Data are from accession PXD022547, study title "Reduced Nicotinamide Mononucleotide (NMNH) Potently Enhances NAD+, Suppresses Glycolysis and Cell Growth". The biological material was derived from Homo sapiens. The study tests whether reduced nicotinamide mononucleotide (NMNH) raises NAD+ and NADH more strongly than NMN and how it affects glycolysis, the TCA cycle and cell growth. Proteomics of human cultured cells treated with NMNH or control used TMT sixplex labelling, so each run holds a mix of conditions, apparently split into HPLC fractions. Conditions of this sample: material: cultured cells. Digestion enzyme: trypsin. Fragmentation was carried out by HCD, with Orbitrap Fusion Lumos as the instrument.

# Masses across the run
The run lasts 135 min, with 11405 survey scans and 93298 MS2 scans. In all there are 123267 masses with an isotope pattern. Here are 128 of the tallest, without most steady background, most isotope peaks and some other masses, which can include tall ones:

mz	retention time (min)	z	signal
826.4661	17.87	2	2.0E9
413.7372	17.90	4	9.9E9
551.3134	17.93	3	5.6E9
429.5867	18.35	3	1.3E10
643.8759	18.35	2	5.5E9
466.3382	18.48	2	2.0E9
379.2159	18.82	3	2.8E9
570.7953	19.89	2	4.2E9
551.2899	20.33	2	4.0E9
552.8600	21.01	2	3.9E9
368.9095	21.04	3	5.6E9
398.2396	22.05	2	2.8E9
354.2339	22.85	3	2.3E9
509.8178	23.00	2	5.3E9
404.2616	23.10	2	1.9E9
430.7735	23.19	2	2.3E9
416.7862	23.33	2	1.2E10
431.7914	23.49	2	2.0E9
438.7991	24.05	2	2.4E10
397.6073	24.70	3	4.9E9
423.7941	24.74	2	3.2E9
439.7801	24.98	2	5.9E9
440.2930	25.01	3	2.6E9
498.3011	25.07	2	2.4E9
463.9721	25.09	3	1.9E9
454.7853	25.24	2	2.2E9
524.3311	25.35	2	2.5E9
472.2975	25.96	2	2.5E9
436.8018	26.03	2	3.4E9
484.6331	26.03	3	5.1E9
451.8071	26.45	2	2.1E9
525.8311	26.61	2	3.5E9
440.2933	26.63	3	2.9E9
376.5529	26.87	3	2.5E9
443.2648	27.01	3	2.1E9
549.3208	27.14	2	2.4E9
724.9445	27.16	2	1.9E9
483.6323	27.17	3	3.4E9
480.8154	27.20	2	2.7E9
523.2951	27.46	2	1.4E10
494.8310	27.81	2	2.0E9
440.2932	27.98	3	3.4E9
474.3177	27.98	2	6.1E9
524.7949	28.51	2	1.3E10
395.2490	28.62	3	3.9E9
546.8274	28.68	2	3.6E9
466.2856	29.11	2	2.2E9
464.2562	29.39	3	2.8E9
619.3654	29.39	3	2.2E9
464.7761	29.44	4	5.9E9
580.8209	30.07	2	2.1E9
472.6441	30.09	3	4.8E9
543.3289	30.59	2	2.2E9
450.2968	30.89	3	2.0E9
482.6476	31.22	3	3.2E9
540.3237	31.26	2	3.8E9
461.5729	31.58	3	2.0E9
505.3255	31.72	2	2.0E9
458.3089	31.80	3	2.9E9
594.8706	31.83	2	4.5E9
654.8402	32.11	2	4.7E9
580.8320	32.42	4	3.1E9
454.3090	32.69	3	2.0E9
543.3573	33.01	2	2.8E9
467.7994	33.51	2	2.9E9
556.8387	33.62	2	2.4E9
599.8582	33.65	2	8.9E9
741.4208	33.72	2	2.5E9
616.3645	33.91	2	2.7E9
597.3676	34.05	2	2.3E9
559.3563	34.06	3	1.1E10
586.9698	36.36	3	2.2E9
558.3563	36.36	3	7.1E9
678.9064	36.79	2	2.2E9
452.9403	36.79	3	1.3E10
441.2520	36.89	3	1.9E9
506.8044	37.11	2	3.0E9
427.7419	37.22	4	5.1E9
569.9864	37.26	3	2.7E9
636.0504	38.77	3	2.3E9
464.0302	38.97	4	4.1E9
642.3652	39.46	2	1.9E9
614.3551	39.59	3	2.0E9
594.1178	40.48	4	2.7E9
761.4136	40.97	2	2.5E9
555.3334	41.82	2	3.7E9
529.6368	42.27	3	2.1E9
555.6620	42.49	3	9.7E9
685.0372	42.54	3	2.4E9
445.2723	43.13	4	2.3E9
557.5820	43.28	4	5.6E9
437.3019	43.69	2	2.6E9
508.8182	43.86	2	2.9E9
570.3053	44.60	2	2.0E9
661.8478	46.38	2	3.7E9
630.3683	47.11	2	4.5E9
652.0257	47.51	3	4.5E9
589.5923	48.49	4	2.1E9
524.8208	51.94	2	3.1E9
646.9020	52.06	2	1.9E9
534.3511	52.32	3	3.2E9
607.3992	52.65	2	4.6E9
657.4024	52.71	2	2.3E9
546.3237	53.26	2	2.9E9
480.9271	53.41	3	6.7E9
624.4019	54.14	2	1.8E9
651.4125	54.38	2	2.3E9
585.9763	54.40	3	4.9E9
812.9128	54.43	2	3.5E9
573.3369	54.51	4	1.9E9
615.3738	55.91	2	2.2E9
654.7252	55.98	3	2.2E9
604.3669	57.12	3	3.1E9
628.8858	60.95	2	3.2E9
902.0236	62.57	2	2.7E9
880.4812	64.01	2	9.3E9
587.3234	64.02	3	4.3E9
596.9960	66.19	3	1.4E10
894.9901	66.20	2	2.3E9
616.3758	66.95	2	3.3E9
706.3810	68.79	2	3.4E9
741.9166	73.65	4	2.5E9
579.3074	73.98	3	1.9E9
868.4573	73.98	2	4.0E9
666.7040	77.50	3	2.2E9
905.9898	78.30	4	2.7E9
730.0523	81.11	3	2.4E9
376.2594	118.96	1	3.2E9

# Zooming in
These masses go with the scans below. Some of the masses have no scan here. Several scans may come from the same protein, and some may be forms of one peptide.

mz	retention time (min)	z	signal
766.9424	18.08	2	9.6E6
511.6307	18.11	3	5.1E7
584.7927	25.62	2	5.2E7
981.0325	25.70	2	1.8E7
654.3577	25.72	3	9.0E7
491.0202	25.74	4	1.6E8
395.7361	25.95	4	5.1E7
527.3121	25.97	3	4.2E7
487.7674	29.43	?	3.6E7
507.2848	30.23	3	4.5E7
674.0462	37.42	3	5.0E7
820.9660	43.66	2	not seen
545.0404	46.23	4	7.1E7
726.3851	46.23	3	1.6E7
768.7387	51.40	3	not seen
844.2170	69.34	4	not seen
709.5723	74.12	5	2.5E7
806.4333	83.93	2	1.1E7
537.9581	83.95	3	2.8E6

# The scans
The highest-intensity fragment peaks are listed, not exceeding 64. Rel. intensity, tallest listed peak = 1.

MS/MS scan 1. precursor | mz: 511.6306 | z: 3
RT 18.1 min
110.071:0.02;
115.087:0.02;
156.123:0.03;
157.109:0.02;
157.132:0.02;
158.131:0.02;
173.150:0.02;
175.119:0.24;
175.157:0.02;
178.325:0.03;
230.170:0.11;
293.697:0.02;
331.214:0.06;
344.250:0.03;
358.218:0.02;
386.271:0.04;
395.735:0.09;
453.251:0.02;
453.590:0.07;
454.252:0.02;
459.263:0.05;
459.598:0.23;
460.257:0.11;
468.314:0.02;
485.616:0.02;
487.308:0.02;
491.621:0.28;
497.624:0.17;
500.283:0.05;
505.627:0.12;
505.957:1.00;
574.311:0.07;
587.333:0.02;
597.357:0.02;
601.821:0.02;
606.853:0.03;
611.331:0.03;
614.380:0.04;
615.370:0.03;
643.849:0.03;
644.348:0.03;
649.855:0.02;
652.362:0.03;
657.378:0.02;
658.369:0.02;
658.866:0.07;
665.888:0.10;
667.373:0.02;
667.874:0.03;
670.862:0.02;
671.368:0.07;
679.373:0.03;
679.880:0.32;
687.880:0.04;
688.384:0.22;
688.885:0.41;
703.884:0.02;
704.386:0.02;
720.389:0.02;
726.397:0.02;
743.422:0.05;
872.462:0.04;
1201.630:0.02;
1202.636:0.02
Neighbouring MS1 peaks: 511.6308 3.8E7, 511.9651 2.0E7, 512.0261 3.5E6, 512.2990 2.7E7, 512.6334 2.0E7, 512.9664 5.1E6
Match: [+229.1629]-RVEEEK[+229.1629]ER
Confidence in the match: 99%
From: A-kinase anchor protein 17A (AKAP17A, Q02040)
Annotation:
505.957,precursor-NH3 3+
679.880,b(7) 2+
175.119,y(1)
505.627,precursor-H2O 3+
460.257,y(5) 2+
230.170,intact tag
395.735,y(4) 2+
574.311,y(7) 2+
671.368,b(7)-NH3 2+
331.214,y(3) 2+
743.422,b(4)
386.271,b(1)
614.380,b(3)
872.462,b(5)
615.370,b(6) 2+
606.853,b(6)-NH3 2+
597.357,b(3)-NH3
726.397,b(4)-NH3
468.314,b(2)-NH3
157.109,y(1)-H2O
487.308,internal EK[+229.1629]

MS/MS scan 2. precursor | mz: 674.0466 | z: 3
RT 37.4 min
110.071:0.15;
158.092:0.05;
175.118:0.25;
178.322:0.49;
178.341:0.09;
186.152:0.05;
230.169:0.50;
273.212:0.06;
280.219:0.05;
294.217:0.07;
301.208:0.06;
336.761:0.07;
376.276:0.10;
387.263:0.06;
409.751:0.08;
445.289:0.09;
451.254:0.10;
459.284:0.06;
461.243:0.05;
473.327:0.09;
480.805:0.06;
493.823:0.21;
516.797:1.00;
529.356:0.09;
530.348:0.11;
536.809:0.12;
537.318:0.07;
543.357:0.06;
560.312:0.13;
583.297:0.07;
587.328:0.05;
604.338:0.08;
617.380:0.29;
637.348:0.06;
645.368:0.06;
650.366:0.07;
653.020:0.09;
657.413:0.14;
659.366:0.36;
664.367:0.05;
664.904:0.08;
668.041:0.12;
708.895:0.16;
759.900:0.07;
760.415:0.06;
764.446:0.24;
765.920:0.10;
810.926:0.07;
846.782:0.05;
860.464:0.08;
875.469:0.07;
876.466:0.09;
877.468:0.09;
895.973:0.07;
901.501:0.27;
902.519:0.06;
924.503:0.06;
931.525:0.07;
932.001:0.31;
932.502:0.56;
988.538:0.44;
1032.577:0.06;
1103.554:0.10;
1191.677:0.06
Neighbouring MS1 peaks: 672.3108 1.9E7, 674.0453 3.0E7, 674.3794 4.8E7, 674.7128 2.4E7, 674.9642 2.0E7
Match: [+229.1629]-AC[+57.0215]K[+229.1629]VDSPTVNTTLR
Confidence in the match: 99%
From: Kinesin light chain 2 (KLC2, Q9H0B6)
Annotation:
516.797,b(5) 2+
230.169,intact tag
988.538,y(9)
659.366,b(8) 2+
901.501,y(8)
175.118,y(1)
708.895,b(9) 2+
560.312,b(6) 2+
668.041,precursor-H2O 3+
1103.554,y(10)
451.254,y(8) 2+
765.920,b(10) 2+
860.464,y(13) 2+
604.338,y(5)
409.751,b(3) 2+
650.366,b(8)-H2O 2+
459.284,b(4) 2+
1032.577,b(5)
301.208,b(1)
273.212,a(1)
461.243,b(2)
158.092,y(1)-NH3

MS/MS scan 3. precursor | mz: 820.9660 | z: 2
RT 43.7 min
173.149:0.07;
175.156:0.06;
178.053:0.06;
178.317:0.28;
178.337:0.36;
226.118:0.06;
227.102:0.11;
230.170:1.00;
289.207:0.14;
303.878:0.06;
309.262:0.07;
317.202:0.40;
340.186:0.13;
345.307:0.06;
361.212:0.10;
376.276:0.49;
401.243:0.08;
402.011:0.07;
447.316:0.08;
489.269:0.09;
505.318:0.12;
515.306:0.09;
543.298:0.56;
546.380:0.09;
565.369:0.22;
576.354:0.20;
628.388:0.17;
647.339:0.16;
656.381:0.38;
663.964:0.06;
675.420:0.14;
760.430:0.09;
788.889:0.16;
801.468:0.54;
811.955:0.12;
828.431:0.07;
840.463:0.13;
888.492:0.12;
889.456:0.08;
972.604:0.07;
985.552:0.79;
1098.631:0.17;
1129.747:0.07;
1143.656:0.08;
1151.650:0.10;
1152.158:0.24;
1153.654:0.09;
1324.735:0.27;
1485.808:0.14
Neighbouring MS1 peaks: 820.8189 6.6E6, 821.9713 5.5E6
Match: [+229.1629]-SPELPSPQAEK[+229.1629]
Confidence in the match: 99%
From: Mitochondrial disaggregase (CLPB, Q9H078)
Annotation:
230.170,intact tag
985.552,y(7)
543.298,b(3)
801.468,y(5)
376.276,y(1)
317.202,b(1)
656.381,b(4)
1324.735,y(10)
576.354,y(3)
628.388,a(4)
1098.631,y(8)
289.207,a(1)
840.463,b(6)
340.186,internal PEL
888.492,y(6)
811.955,precursor-H2O 2+
505.318,y(2)
227.102,internal PE
515.306,a(3)
226.118,internal PQ

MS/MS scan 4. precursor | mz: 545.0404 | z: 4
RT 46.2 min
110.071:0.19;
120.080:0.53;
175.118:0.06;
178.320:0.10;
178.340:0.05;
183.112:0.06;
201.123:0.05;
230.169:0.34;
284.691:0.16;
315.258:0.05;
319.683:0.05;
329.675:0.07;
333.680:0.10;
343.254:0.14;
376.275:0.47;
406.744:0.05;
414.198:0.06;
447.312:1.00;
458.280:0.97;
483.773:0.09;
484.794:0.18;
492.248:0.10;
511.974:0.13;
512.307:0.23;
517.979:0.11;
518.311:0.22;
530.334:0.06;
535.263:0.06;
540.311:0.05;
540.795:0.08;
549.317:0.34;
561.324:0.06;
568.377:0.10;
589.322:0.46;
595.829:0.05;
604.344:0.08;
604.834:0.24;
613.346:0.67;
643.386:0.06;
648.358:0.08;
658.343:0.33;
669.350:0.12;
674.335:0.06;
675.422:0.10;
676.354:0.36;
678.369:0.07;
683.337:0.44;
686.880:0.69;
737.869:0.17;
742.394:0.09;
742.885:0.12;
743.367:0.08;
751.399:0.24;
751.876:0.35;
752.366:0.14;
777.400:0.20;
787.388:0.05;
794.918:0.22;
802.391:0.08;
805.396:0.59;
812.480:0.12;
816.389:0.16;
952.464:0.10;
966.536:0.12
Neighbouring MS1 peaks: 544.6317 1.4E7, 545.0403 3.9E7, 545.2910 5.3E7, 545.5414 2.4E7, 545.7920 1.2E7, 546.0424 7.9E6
Match: [+229.1629]-LDMSEFQERHEVAK[+229.1629]
Confidence in the match: 99%
From: Mitochondrial disaggregase (CLPB, Q9H078)
Annotation:
447.312,y(2)
458.280,b(2)
686.880,y(9) 2+
613.346,y(8) 2+
805.396,b(5)
120.080,immonium F
376.275,y(1)
589.322,b(3)
683.337,b(9) 2+
676.354,b(4)
230.169,intact tag
549.317,y(7) 2+
658.343,b(4)-H2O
604.834,y(8)-NH3 2+
751.399,y(10) 2+
794.918,y(11) 2+
777.400,a(5)
110.071,immonium H
484.794,y(6) 2+
816.389,b(11) 2+
343.254,b(1)
812.480,y(5)
742.885,y(10)-NH3 2+
675.422,y(4)
952.464,b(6)
742.394,y(10)-H2O 2+
648.358,a(4)
604.344,y(8)-H2O 2+
678.369,y(9)-NH3 2+
674.335,b(9)-H2O 2+
561.324,a(3)
787.388,b(5)-H2O
406.744,y(5) 2+
315.258,a(1)
540.311,y(7)-H2O 2+

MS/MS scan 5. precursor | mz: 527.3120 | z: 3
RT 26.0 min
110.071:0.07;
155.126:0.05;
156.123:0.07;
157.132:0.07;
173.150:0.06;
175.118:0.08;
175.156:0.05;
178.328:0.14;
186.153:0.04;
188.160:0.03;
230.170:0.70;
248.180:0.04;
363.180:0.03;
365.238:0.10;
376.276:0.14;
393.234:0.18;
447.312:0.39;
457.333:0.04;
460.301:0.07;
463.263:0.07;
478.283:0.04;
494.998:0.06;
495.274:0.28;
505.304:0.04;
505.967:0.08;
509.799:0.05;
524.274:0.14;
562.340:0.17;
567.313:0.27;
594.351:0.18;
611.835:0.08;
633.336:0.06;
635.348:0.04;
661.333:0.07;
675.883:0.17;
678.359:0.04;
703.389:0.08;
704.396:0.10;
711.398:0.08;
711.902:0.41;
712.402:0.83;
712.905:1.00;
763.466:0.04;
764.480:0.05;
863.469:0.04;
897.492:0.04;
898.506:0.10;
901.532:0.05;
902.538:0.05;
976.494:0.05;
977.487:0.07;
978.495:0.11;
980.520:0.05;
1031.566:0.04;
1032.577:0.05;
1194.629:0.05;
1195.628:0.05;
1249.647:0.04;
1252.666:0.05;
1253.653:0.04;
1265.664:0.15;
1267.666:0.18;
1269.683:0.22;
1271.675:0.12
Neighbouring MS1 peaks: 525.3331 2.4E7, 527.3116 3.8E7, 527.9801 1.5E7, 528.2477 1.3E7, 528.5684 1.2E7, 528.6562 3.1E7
Match: [+229.1629]-YMHK[+229.1629]DAK[+229.1629]
Confidence in the match: 99%
From: Mitochondrial disaggregase (CLPB, Q9H078)
Annotation:
230.170,intact tag
447.312,y(2)
567.313,b(5) 2+
594.351,y(6) 2+
393.234,b(1)
562.340,y(3)
524.274,b(2)
376.276,y(1)
365.238,a(1)
460.301,y(4) 2+
661.333,b(3)
110.071,immonium H
633.336,a(3)
509.799,b(4) 2+

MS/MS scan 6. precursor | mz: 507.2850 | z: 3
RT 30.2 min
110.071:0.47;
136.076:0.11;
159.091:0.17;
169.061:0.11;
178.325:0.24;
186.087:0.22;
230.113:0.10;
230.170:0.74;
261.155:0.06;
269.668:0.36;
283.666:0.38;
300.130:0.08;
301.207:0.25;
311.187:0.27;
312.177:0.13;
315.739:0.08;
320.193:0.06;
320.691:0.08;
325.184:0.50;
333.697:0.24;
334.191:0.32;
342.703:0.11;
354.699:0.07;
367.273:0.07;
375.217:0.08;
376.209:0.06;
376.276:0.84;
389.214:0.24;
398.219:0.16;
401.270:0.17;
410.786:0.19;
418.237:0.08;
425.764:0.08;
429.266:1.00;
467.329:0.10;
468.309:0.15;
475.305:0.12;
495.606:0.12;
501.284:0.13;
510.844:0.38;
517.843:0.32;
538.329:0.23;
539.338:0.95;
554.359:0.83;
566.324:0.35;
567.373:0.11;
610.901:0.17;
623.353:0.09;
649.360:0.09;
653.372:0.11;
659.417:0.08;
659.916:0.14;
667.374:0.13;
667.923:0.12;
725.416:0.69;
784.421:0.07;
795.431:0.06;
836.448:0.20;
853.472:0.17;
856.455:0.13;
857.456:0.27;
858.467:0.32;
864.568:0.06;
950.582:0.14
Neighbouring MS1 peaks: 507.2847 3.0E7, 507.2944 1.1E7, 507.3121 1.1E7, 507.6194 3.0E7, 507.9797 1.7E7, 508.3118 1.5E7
Match: [+229.1629]-AQHTQWYK[+229.1629]
Confidence in the match: 99%
From: Rab11 family-interacting protein 5 (RAB11FIP5, Q9BXF6)
Annotation:
429.266,b(2)
539.338,y(2)
376.276,y(1)
230.170,intact tag
725.416,y(3)
325.184,b(4)-H2O 2+
110.071,immonium H
283.666,b(3) 2+
566.324,b(3)
334.191,b(4) 2+
301.207,b(1)
389.214,b(5)-H2O 2+
538.329,a(3)
836.448,y(4)-NH3
401.270,a(2)
853.472,y(4)
159.091,immonium W
398.219,b(5) 2+
501.284,precursor-H2O 3+
667.374,b(4)
136.076,immonium Y
230.113,internal TQ
649.360,b(4)-H2O
354.699,y(3)-NH3 2+
795.431,b(5)

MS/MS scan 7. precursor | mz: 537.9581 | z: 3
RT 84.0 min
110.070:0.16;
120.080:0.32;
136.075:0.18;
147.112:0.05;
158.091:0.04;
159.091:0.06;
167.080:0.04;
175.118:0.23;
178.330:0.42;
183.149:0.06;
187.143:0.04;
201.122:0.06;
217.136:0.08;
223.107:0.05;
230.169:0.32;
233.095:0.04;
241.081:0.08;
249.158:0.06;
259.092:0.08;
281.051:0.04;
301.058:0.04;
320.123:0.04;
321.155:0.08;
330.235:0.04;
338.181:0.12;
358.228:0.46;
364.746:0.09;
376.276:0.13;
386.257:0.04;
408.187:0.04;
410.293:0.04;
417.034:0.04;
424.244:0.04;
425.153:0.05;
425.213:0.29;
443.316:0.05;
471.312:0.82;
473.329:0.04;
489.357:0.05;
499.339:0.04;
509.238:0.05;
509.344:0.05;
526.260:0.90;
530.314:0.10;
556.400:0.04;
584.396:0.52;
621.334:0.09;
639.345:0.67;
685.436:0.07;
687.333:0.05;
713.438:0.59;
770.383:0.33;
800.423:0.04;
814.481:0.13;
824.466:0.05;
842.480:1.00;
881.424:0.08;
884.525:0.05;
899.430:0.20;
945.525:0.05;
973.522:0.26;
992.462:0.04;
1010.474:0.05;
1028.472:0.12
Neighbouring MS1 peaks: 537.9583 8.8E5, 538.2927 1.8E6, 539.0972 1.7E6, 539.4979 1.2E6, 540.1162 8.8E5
Match: [+229.1629]-QLLEEMLTSYR
Confidence in the match: 99%
From: Protein phosphatase 1B (PPM1B, O75688)
Annotation:
842.480,b(5)
526.260,y(4)
471.312,b(2)
639.345,y(5)
713.438,b(4)
584.396,b(3)
358.228,b(1)
770.383,y(6)
230.169,intact tag
425.213,y(3)
973.522,b(6)
175.118,y(1)
899.430,y(7)
136.075,immonium Y
814.481,a(5)
1028.472,y(8)
338.181,y(2)
621.334,y(5)-H2O
321.155,y(2)-NH3
881.424,y(7)-H2O
259.092,internal EE
241.081,internal EE-H2O
824.466,b(5)-H2O
945.525,a(6)
443.316,a(2)
509.238,y(4)-NH3
408.187,y(3)-NH3
330.235,a(1)
158.091,y(1)-NH3
556.400,a(3)

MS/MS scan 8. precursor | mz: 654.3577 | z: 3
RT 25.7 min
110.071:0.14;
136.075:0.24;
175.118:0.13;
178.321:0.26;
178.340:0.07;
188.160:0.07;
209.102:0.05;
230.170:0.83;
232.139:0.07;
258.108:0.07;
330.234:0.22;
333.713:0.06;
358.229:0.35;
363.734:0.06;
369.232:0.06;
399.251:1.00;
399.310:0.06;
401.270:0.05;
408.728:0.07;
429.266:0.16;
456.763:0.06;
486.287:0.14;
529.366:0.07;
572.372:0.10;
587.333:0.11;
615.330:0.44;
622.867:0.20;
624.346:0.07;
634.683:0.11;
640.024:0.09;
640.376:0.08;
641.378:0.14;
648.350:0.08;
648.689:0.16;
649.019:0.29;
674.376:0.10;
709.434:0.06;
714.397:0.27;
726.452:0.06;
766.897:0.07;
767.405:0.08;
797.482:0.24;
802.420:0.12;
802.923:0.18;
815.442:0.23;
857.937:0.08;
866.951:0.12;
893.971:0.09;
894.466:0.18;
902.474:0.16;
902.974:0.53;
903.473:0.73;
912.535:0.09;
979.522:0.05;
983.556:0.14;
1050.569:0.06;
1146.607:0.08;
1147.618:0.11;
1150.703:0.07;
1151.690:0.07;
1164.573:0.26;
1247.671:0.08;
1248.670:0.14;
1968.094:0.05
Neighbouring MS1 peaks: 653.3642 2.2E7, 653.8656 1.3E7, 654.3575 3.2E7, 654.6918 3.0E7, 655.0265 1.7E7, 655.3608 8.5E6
Match: [+229.1629]-QAGEVTYADAHK[+229.1629]GR
Confidence in the match: 99%
From: Serine/arginine-rich splicing factor 4 (SRSF4, Q08170)
Annotation:
399.251,y(5) 2+
230.170,intact tag
615.330,b(4)
358.229,b(1)
649.019,precursor-NH3 3+ M+1
714.397,b(5)
1164.573,b(9)
136.075,immonium Y
797.482,y(5)
815.442,b(6)
330.234,a(1)
802.923,y(13) 2+ M+1
894.466,b(13) 2+ M+1
648.689,precursor-NH3 3+
429.266,b(2)
486.287,b(3)
983.556,y(7)
110.071,immonium H
175.118,y(1)
802.420,y(13) 2+
1147.618,y(8) M+1
587.333,a(4)
572.372,y(3)-NH3
893.971,b(13) 2+
912.535,y(6)
1247.671,y(9)
1146.607,y(8)
767.405,y(12) 2+ M+1
648.350,precursor-H2O 3+
766.897,y(12) 2+
624.346,y(9) 2+
232.139,y(2)
258.108,internal AGE
726.452,y(4)
363.734,y(4) 2+
456.763,y(6) 2+
709.434,y(4)-NH3
209.102,internal AH
401.270,a(2)

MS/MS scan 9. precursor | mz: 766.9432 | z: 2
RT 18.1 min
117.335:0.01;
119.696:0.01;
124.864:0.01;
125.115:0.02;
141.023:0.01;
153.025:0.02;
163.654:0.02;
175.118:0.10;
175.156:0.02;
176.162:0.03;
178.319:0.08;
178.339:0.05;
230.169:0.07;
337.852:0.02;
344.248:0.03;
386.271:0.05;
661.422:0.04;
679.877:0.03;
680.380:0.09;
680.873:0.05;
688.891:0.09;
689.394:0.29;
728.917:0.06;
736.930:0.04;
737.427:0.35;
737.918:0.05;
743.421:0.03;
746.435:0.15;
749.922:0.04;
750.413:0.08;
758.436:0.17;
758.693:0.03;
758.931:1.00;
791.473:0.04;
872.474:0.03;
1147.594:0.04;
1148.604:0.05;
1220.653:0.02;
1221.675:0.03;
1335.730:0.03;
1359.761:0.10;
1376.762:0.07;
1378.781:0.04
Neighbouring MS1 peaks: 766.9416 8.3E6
Same neutral mass as scan 1, at another charge and at about the same time. The peaks in common include scan 1's b(1), b(4), b(5), b(7) 2+ and y(1).
Match: [+229.1629]-RVEEEK[+229.1629]ER
Confidence in the match: 90%
From: A-kinase anchor protein 17A (AKAP17A, Q02040)
Annotation:
758.436,precursor-NH3 2+
175.118,y(1)
230.169,intact tag
386.271,b(1)
1148.604,y(7) M+1
1147.594,y(7)
661.422,y(3)
679.877,b(7) 2+
872.474,b(5)
743.421,b(4)

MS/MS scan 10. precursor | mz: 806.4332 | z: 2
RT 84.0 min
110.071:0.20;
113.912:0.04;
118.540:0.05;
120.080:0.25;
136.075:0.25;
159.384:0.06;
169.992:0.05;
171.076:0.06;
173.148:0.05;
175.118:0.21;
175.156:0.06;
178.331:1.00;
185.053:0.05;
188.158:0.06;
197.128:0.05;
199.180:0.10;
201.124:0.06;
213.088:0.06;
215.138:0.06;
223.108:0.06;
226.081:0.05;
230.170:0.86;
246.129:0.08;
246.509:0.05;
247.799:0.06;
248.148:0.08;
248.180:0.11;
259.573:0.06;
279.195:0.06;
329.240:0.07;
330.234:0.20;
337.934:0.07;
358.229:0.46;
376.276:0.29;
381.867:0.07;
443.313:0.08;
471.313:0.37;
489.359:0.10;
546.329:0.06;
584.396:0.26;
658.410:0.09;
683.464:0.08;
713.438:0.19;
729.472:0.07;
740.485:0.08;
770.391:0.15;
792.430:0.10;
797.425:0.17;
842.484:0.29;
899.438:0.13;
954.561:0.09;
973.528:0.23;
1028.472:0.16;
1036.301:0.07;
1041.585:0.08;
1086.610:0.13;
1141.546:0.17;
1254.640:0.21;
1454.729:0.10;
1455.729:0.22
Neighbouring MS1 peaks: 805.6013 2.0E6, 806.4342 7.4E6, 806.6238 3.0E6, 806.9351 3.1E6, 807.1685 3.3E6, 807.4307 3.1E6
Same neutral mass as scan 7, in a different charge state and at about the same time. Shared peaks include that scan's b(3), b(4), b(5), b(6), y(1), y(6), y(7) and y(8).
Match: [+229.1629]-QLLEEMLTSYR
Confidence in the match: 99%
From: Protein phosphatase 1B (PPM1B, O75688)
Annotation:
230.170,intact tag
358.229,b(1)
471.313,b(2)
842.484,b(5)
584.396,b(3)
136.075,immonium Y
973.528,b(6)
1254.640,y(10)
175.118,y(1)
330.234,a(1)
713.438,b(4)
1141.546,y(9)
797.425,precursor-H2O 2+
1028.472,y(8)
770.391,y(6)
899.438,y(7)
1086.610,b(7)
443.313,a(2)
215.138,internal LT
197.128,internal LT-H2O

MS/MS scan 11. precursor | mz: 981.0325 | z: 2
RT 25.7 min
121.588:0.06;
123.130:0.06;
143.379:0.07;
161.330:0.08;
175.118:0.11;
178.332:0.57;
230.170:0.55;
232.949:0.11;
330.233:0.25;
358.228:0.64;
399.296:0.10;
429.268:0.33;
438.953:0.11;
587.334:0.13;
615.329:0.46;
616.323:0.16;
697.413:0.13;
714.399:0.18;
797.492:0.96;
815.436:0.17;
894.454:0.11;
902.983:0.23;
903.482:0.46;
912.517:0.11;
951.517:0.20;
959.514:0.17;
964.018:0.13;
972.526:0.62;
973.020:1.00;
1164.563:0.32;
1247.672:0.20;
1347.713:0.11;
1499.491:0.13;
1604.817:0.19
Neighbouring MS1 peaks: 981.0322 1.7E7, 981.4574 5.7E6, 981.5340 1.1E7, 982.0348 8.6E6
The same neutral mass as scan 8, at another charge and at about the same time. The peaks in common include scan 8's b(4), b(5), b(6), b(9), y(1), y(5), y(6) and y(9).
Match: [+229.1629]-QAGEVTYADAHK[+229.1629]GR
Confidence in the match: 99%
From: Serine/arginine-rich splicing factor 4 (SRSF4, Q08170)
Annotation:
973.020,precursor-NH3 2+ M+1
797.492,y(5)
358.228,b(1)
972.526,precursor-NH3 2+
230.170,intact tag
615.329,b(4)
429.268,b(2)
1164.563,b(9)
330.233,a(1)
1247.672,y(9)
714.399,b(5)
815.436,b(6)
587.334,a(4)
912.517,y(6)
175.118,y(1)

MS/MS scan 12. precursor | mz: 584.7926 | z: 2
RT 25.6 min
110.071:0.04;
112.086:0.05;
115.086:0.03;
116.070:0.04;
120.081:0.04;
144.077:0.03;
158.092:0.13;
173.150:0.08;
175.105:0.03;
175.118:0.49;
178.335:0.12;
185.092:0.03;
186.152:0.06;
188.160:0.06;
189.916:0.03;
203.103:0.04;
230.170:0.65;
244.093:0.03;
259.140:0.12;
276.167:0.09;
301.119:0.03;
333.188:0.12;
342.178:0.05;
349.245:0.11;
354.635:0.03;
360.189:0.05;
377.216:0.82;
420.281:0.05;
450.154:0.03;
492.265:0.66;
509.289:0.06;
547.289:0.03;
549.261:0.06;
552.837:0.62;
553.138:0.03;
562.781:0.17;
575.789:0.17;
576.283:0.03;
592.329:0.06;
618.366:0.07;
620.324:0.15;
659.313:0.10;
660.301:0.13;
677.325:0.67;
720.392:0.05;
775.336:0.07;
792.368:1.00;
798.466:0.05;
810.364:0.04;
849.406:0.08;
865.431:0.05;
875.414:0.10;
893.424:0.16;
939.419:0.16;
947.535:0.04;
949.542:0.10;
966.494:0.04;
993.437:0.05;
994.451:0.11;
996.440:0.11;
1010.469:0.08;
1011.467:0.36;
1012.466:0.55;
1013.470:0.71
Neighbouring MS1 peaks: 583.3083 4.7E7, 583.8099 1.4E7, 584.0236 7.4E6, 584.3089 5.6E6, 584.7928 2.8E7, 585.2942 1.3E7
Match: [+229.1629]-FDQGDTTR
Confidence in the match: 99%
From: Junctional adhesion molecule A (F11R, Q9Y624)
Annotation:
792.368,b(5)
377.216,y(3)
677.325,y(6)
492.265,b(2)
230.170,intact tag
175.118,y(1)
575.789,precursor-H2O 2+
893.424,b(6)
620.324,b(3)
660.301,y(6)-NH3
158.092,y(1)-NH3
259.140,y(2)-NH3
994.451,b(7)
349.245,a(1)
659.313,y(6)-H2O
875.414,b(6)-H2O
276.167,y(2)
775.336,b(5)-NH3
549.261,y(5)
592.329,a(3)
360.189,y(3)-NH3
112.086,immonium R-NH3
203.103,internal TT
120.081,immonium F
185.092,internal TT-H2O
576.283,precursor-NH3 2+
244.093,internal DQ

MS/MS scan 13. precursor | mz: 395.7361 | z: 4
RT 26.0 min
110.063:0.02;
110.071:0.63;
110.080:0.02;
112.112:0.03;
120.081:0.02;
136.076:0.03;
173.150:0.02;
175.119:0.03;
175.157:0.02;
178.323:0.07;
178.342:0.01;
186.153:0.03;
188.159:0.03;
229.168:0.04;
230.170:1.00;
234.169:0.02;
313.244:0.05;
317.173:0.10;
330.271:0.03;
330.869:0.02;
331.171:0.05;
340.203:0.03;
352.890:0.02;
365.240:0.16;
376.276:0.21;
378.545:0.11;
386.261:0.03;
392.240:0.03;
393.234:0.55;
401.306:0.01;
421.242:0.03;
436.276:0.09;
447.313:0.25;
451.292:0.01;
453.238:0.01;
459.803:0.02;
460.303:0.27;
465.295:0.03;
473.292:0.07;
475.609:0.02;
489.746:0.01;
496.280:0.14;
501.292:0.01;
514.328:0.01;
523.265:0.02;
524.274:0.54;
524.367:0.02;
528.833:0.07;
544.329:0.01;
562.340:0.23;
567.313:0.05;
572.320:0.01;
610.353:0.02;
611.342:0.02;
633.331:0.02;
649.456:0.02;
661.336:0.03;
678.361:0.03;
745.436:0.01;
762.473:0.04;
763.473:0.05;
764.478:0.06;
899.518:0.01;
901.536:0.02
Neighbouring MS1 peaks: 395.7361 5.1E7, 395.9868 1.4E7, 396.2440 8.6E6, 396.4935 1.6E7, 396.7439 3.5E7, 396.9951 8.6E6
Same neutral mass as scan 5, in a different charge state and at about the same time. Shared peaks include that scan's b(1), b(2), b(3), b(5) 2+, y(1), y(2), y(3) and y(4) 2+.
Match: [+229.1629]-YMHK[+229.1629]DAK[+229.1629]
Confidence in the match: 99%
From: Mitochondrial disaggregase (CLPB, Q9H078)
Annotation:
230.170,intact tag
110.071,immonium H
393.234,b(1)
524.274,b(2)
460.303,y(4) 2+
447.313,y(2)
562.340,y(3)
376.276,y(1)
365.240,a(1)
496.280,a(2)
378.545,b(5) 3+
528.833,y(5) 2+
473.292,internal K[+229.1629]D
567.313,b(5) 2+
331.171,b(3) 2+
136.076,immonium Y
340.203,b(4) 3+
661.336,b(3)
352.890,y(5) 3+
610.353,internal HK[+229.1629]D
544.329,y(3)-H2O

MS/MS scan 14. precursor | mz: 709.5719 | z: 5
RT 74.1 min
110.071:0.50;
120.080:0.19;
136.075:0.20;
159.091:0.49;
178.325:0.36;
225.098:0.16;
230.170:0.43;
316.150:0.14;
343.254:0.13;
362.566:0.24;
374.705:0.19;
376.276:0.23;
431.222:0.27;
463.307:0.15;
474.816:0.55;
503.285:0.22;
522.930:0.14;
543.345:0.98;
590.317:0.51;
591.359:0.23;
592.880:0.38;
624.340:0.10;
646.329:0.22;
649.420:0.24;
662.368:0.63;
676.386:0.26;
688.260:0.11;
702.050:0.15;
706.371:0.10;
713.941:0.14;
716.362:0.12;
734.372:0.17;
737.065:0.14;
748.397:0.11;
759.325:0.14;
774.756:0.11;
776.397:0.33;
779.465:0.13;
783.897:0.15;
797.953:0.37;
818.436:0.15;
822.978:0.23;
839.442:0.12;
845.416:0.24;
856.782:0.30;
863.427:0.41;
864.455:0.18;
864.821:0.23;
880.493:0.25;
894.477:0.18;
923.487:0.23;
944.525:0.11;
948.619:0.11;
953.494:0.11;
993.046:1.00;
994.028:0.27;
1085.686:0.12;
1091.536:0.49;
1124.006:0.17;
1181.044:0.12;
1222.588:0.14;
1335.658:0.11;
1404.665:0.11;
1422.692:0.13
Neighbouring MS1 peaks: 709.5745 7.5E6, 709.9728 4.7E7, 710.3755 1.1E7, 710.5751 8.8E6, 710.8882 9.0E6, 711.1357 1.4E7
Match: [+229.1629]-IC[+57.0215]SWSLDMLSHPQDSMELVHK[+229.1629]QSK[+229.1629]
Confidence in the match: 99%
From: Cytoplasmic dynein 1 intermediate chain 2 (DYNC1I2, Q13409)
Annotation:
993.046,y(13) 2+
543.345,y(5) 2+
662.368,y(13) 3+
474.816,y(4) 2+
590.317,b(3)
110.071,immonium H
1091.536,b(7)
159.091,immonium W
230.170,intact tag
863.427,b(5)
592.880,y(6) 2+
776.397,b(4)
856.782,y(18) 3+
880.493,y(11) 2+
362.566,y(5) 3+
845.416,b(5)-H2O
649.420,y(7) 2+
822.978,y(10) 2+
923.487,y(20) 3+
376.276,y(1)
503.285,b(2)
894.477,y(19) 3+
1124.006,b(17) 2+
225.098,internal SH
818.436,y(17) 3+
463.307,y(2)
316.150,internal SLD
737.065,y(15) 3+
713.941,y(8) 2+
1222.588,b(8)
779.465,y(9) 2+
343.254,b(1)
1422.692,b(10)
1085.686,y(5)
748.397,a(4)
688.260,internal PQDSME
944.525,y(12) 2+
948.619,y(4)
1335.658,b(9)
774.756,y(16) 3+

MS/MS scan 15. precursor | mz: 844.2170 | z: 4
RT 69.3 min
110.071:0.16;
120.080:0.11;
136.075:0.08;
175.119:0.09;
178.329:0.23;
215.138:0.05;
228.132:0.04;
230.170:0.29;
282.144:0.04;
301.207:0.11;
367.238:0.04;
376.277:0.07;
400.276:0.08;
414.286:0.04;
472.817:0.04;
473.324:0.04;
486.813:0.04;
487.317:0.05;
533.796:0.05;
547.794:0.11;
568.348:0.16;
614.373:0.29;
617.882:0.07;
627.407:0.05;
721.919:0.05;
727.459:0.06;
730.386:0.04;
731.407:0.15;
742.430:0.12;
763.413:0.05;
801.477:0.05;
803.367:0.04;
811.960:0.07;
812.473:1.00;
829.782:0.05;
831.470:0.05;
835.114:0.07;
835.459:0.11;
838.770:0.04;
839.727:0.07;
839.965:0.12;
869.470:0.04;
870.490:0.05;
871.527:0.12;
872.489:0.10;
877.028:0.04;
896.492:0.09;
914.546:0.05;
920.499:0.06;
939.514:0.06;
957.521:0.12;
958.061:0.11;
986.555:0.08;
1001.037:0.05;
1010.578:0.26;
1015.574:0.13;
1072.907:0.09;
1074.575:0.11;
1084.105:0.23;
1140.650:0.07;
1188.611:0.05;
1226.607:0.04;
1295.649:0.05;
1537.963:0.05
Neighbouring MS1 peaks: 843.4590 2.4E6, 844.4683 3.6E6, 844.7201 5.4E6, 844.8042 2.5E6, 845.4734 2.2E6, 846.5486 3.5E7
Match: [+229.1629]-ANIVDQSHLHDSSQK[+229.1629]GVIDLAALGITGR
Confidence in the match: 99%
From: Phosphoinositide 3-kinase regulatory subunit 4 (PIK3R4, Q99570)
Annotation:
230.170,intact tag
1084.105,y(19) 2+
110.071,immonium H
1015.574,y(18) 2+
742.430,b(5)
871.527,y(9)
839.965,precursor-NH3 4+
957.521,b(7)
835.459,y(22) 3+
547.794,b(8) 2+
958.061,y(17) 2+
301.207,b(1)
896.492,b(21) 3+
175.119,y(1)
986.555,y(10)
839.727,precursor-H2O 4+
1140.650,y(20) 2+
835.114,b(19) 3+
939.514,b(7)-H2O
870.490,b(6)
914.546,y(16) 2+
627.407,b(4)
730.386,b(11) 2+

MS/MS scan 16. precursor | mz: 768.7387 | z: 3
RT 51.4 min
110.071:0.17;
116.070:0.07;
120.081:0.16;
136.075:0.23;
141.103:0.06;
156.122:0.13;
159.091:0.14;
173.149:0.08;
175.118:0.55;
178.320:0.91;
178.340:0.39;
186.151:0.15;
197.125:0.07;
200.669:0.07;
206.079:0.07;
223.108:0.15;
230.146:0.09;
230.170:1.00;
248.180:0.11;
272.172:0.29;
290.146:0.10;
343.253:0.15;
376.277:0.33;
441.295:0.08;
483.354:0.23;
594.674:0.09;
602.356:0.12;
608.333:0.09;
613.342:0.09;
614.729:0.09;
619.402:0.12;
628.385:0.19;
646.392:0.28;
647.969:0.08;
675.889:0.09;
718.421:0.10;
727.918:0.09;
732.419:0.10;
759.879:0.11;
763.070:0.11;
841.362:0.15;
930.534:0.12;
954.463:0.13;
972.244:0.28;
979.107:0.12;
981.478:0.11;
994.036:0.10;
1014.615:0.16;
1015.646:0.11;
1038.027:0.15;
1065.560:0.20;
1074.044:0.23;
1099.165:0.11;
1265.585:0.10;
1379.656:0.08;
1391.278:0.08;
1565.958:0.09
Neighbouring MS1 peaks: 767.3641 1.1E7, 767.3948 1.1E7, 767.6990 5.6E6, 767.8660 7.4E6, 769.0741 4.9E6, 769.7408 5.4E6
Match: [+229.1629]-LVC[+57.0215]YNNK[+229.1629]ITASYEDR
Confidence in the match: 90%
From: Junctional adhesion molecule A (F11R, Q9Y624)
Annotation:
230.170,intact tag
175.118,y(1)
136.075,immonium Y
1065.560,b(14) 2+
343.253,b(1)
841.362,y(7)
954.463,y(8)
602.356,b(3)
763.070,precursor-NH3 3+
981.478,y(14) 2+
290.146,y(2)
732.419,b(8) 2+
675.889,b(7) 2+

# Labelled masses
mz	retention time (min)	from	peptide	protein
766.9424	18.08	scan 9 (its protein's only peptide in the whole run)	[+229.1629]-RVEEEK[+229.1629]ER	AKAP17A (rests on one peptide)
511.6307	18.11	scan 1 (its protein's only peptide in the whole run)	[+229.1629]-RVEEEK[+229.1629]ER	AKAP17A (rests on one peptide)
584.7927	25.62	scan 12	[+229.1629]-FDQGDTTR	F11R
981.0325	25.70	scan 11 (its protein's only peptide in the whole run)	[+229.1629]-QAGEVTYADAHK[+229.1629]GR	SRSF4 (rests on one peptide)
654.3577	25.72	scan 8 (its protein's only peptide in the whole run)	[+229.1629]-QAGEVTYADAHK[+229.1629]GR	SRSF4 (rests on one peptide)
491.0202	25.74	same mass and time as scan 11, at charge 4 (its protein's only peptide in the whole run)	[+229.1629]-QAGEVTYADAHK[+229.1629]GR	SRSF4 (rests on one peptide)
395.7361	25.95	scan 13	[+229.1629]-YMHK[+229.1629]DAK[+229.1629]	CLPB
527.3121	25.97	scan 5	[+229.1629]-YMHK[+229.1629]DAK[+229.1629]	CLPB
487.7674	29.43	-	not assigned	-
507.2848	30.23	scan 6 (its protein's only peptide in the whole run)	[+229.1629]-AQHTQWYK[+229.1629]	RAB11FIP5 (rests on one peptide)
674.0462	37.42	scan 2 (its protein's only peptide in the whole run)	[+229.1629]-AC[+57.0215]K[+229.1629]VDSPTVNTTLR	KLC2 (rests on one peptide)
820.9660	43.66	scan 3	[+229.1629]-SPELPSPQAEK[+229.1629]	CLPB
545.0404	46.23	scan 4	[+229.1629]-LDMSEFQERHEVAK[+229.1629]	CLPB
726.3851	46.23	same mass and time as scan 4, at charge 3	[+229.1629]-LDMSEFQERHEVAK[+229.1629]	CLPB
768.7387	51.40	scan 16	[+229.1629]-LVC[+57.0215]YNNK[+229.1629]ITASYEDR	F11R
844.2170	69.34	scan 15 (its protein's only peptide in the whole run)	[+229.1629]-ANIVDQSHLHDSSQK[+229.1629]GVIDLAALGITGR	PIK3R4 (rests on one peptide)
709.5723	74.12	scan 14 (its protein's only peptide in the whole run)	[+229.1629]-IC[+57.0215]SWSLDMLSHPQDSMELVHK[+229.1629]QSK[+229.1629]	DYNC1I2 (rests on one peptide)
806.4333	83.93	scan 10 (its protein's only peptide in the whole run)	[+229.1629]-QLLEEMLTSYR	PPM1B (rests on one peptide)
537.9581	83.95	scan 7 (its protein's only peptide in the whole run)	[+229.1629]-QLLEEMLTSYR	PPM1B (rests on one peptide)

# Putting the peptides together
- Scans 3, 4, 5 and 13: 3 peptides of Mitochondrial disaggregase (CLPB, Q9H078). These scans cover residues 397-403, 409-422 and 663-673 of its 707 residues.
- Scans 12 and 16: 2 peptides of Junctional adhesion molecule A (F11R, Q9Y624). These scans cover residues 64-86 of its 299 residues.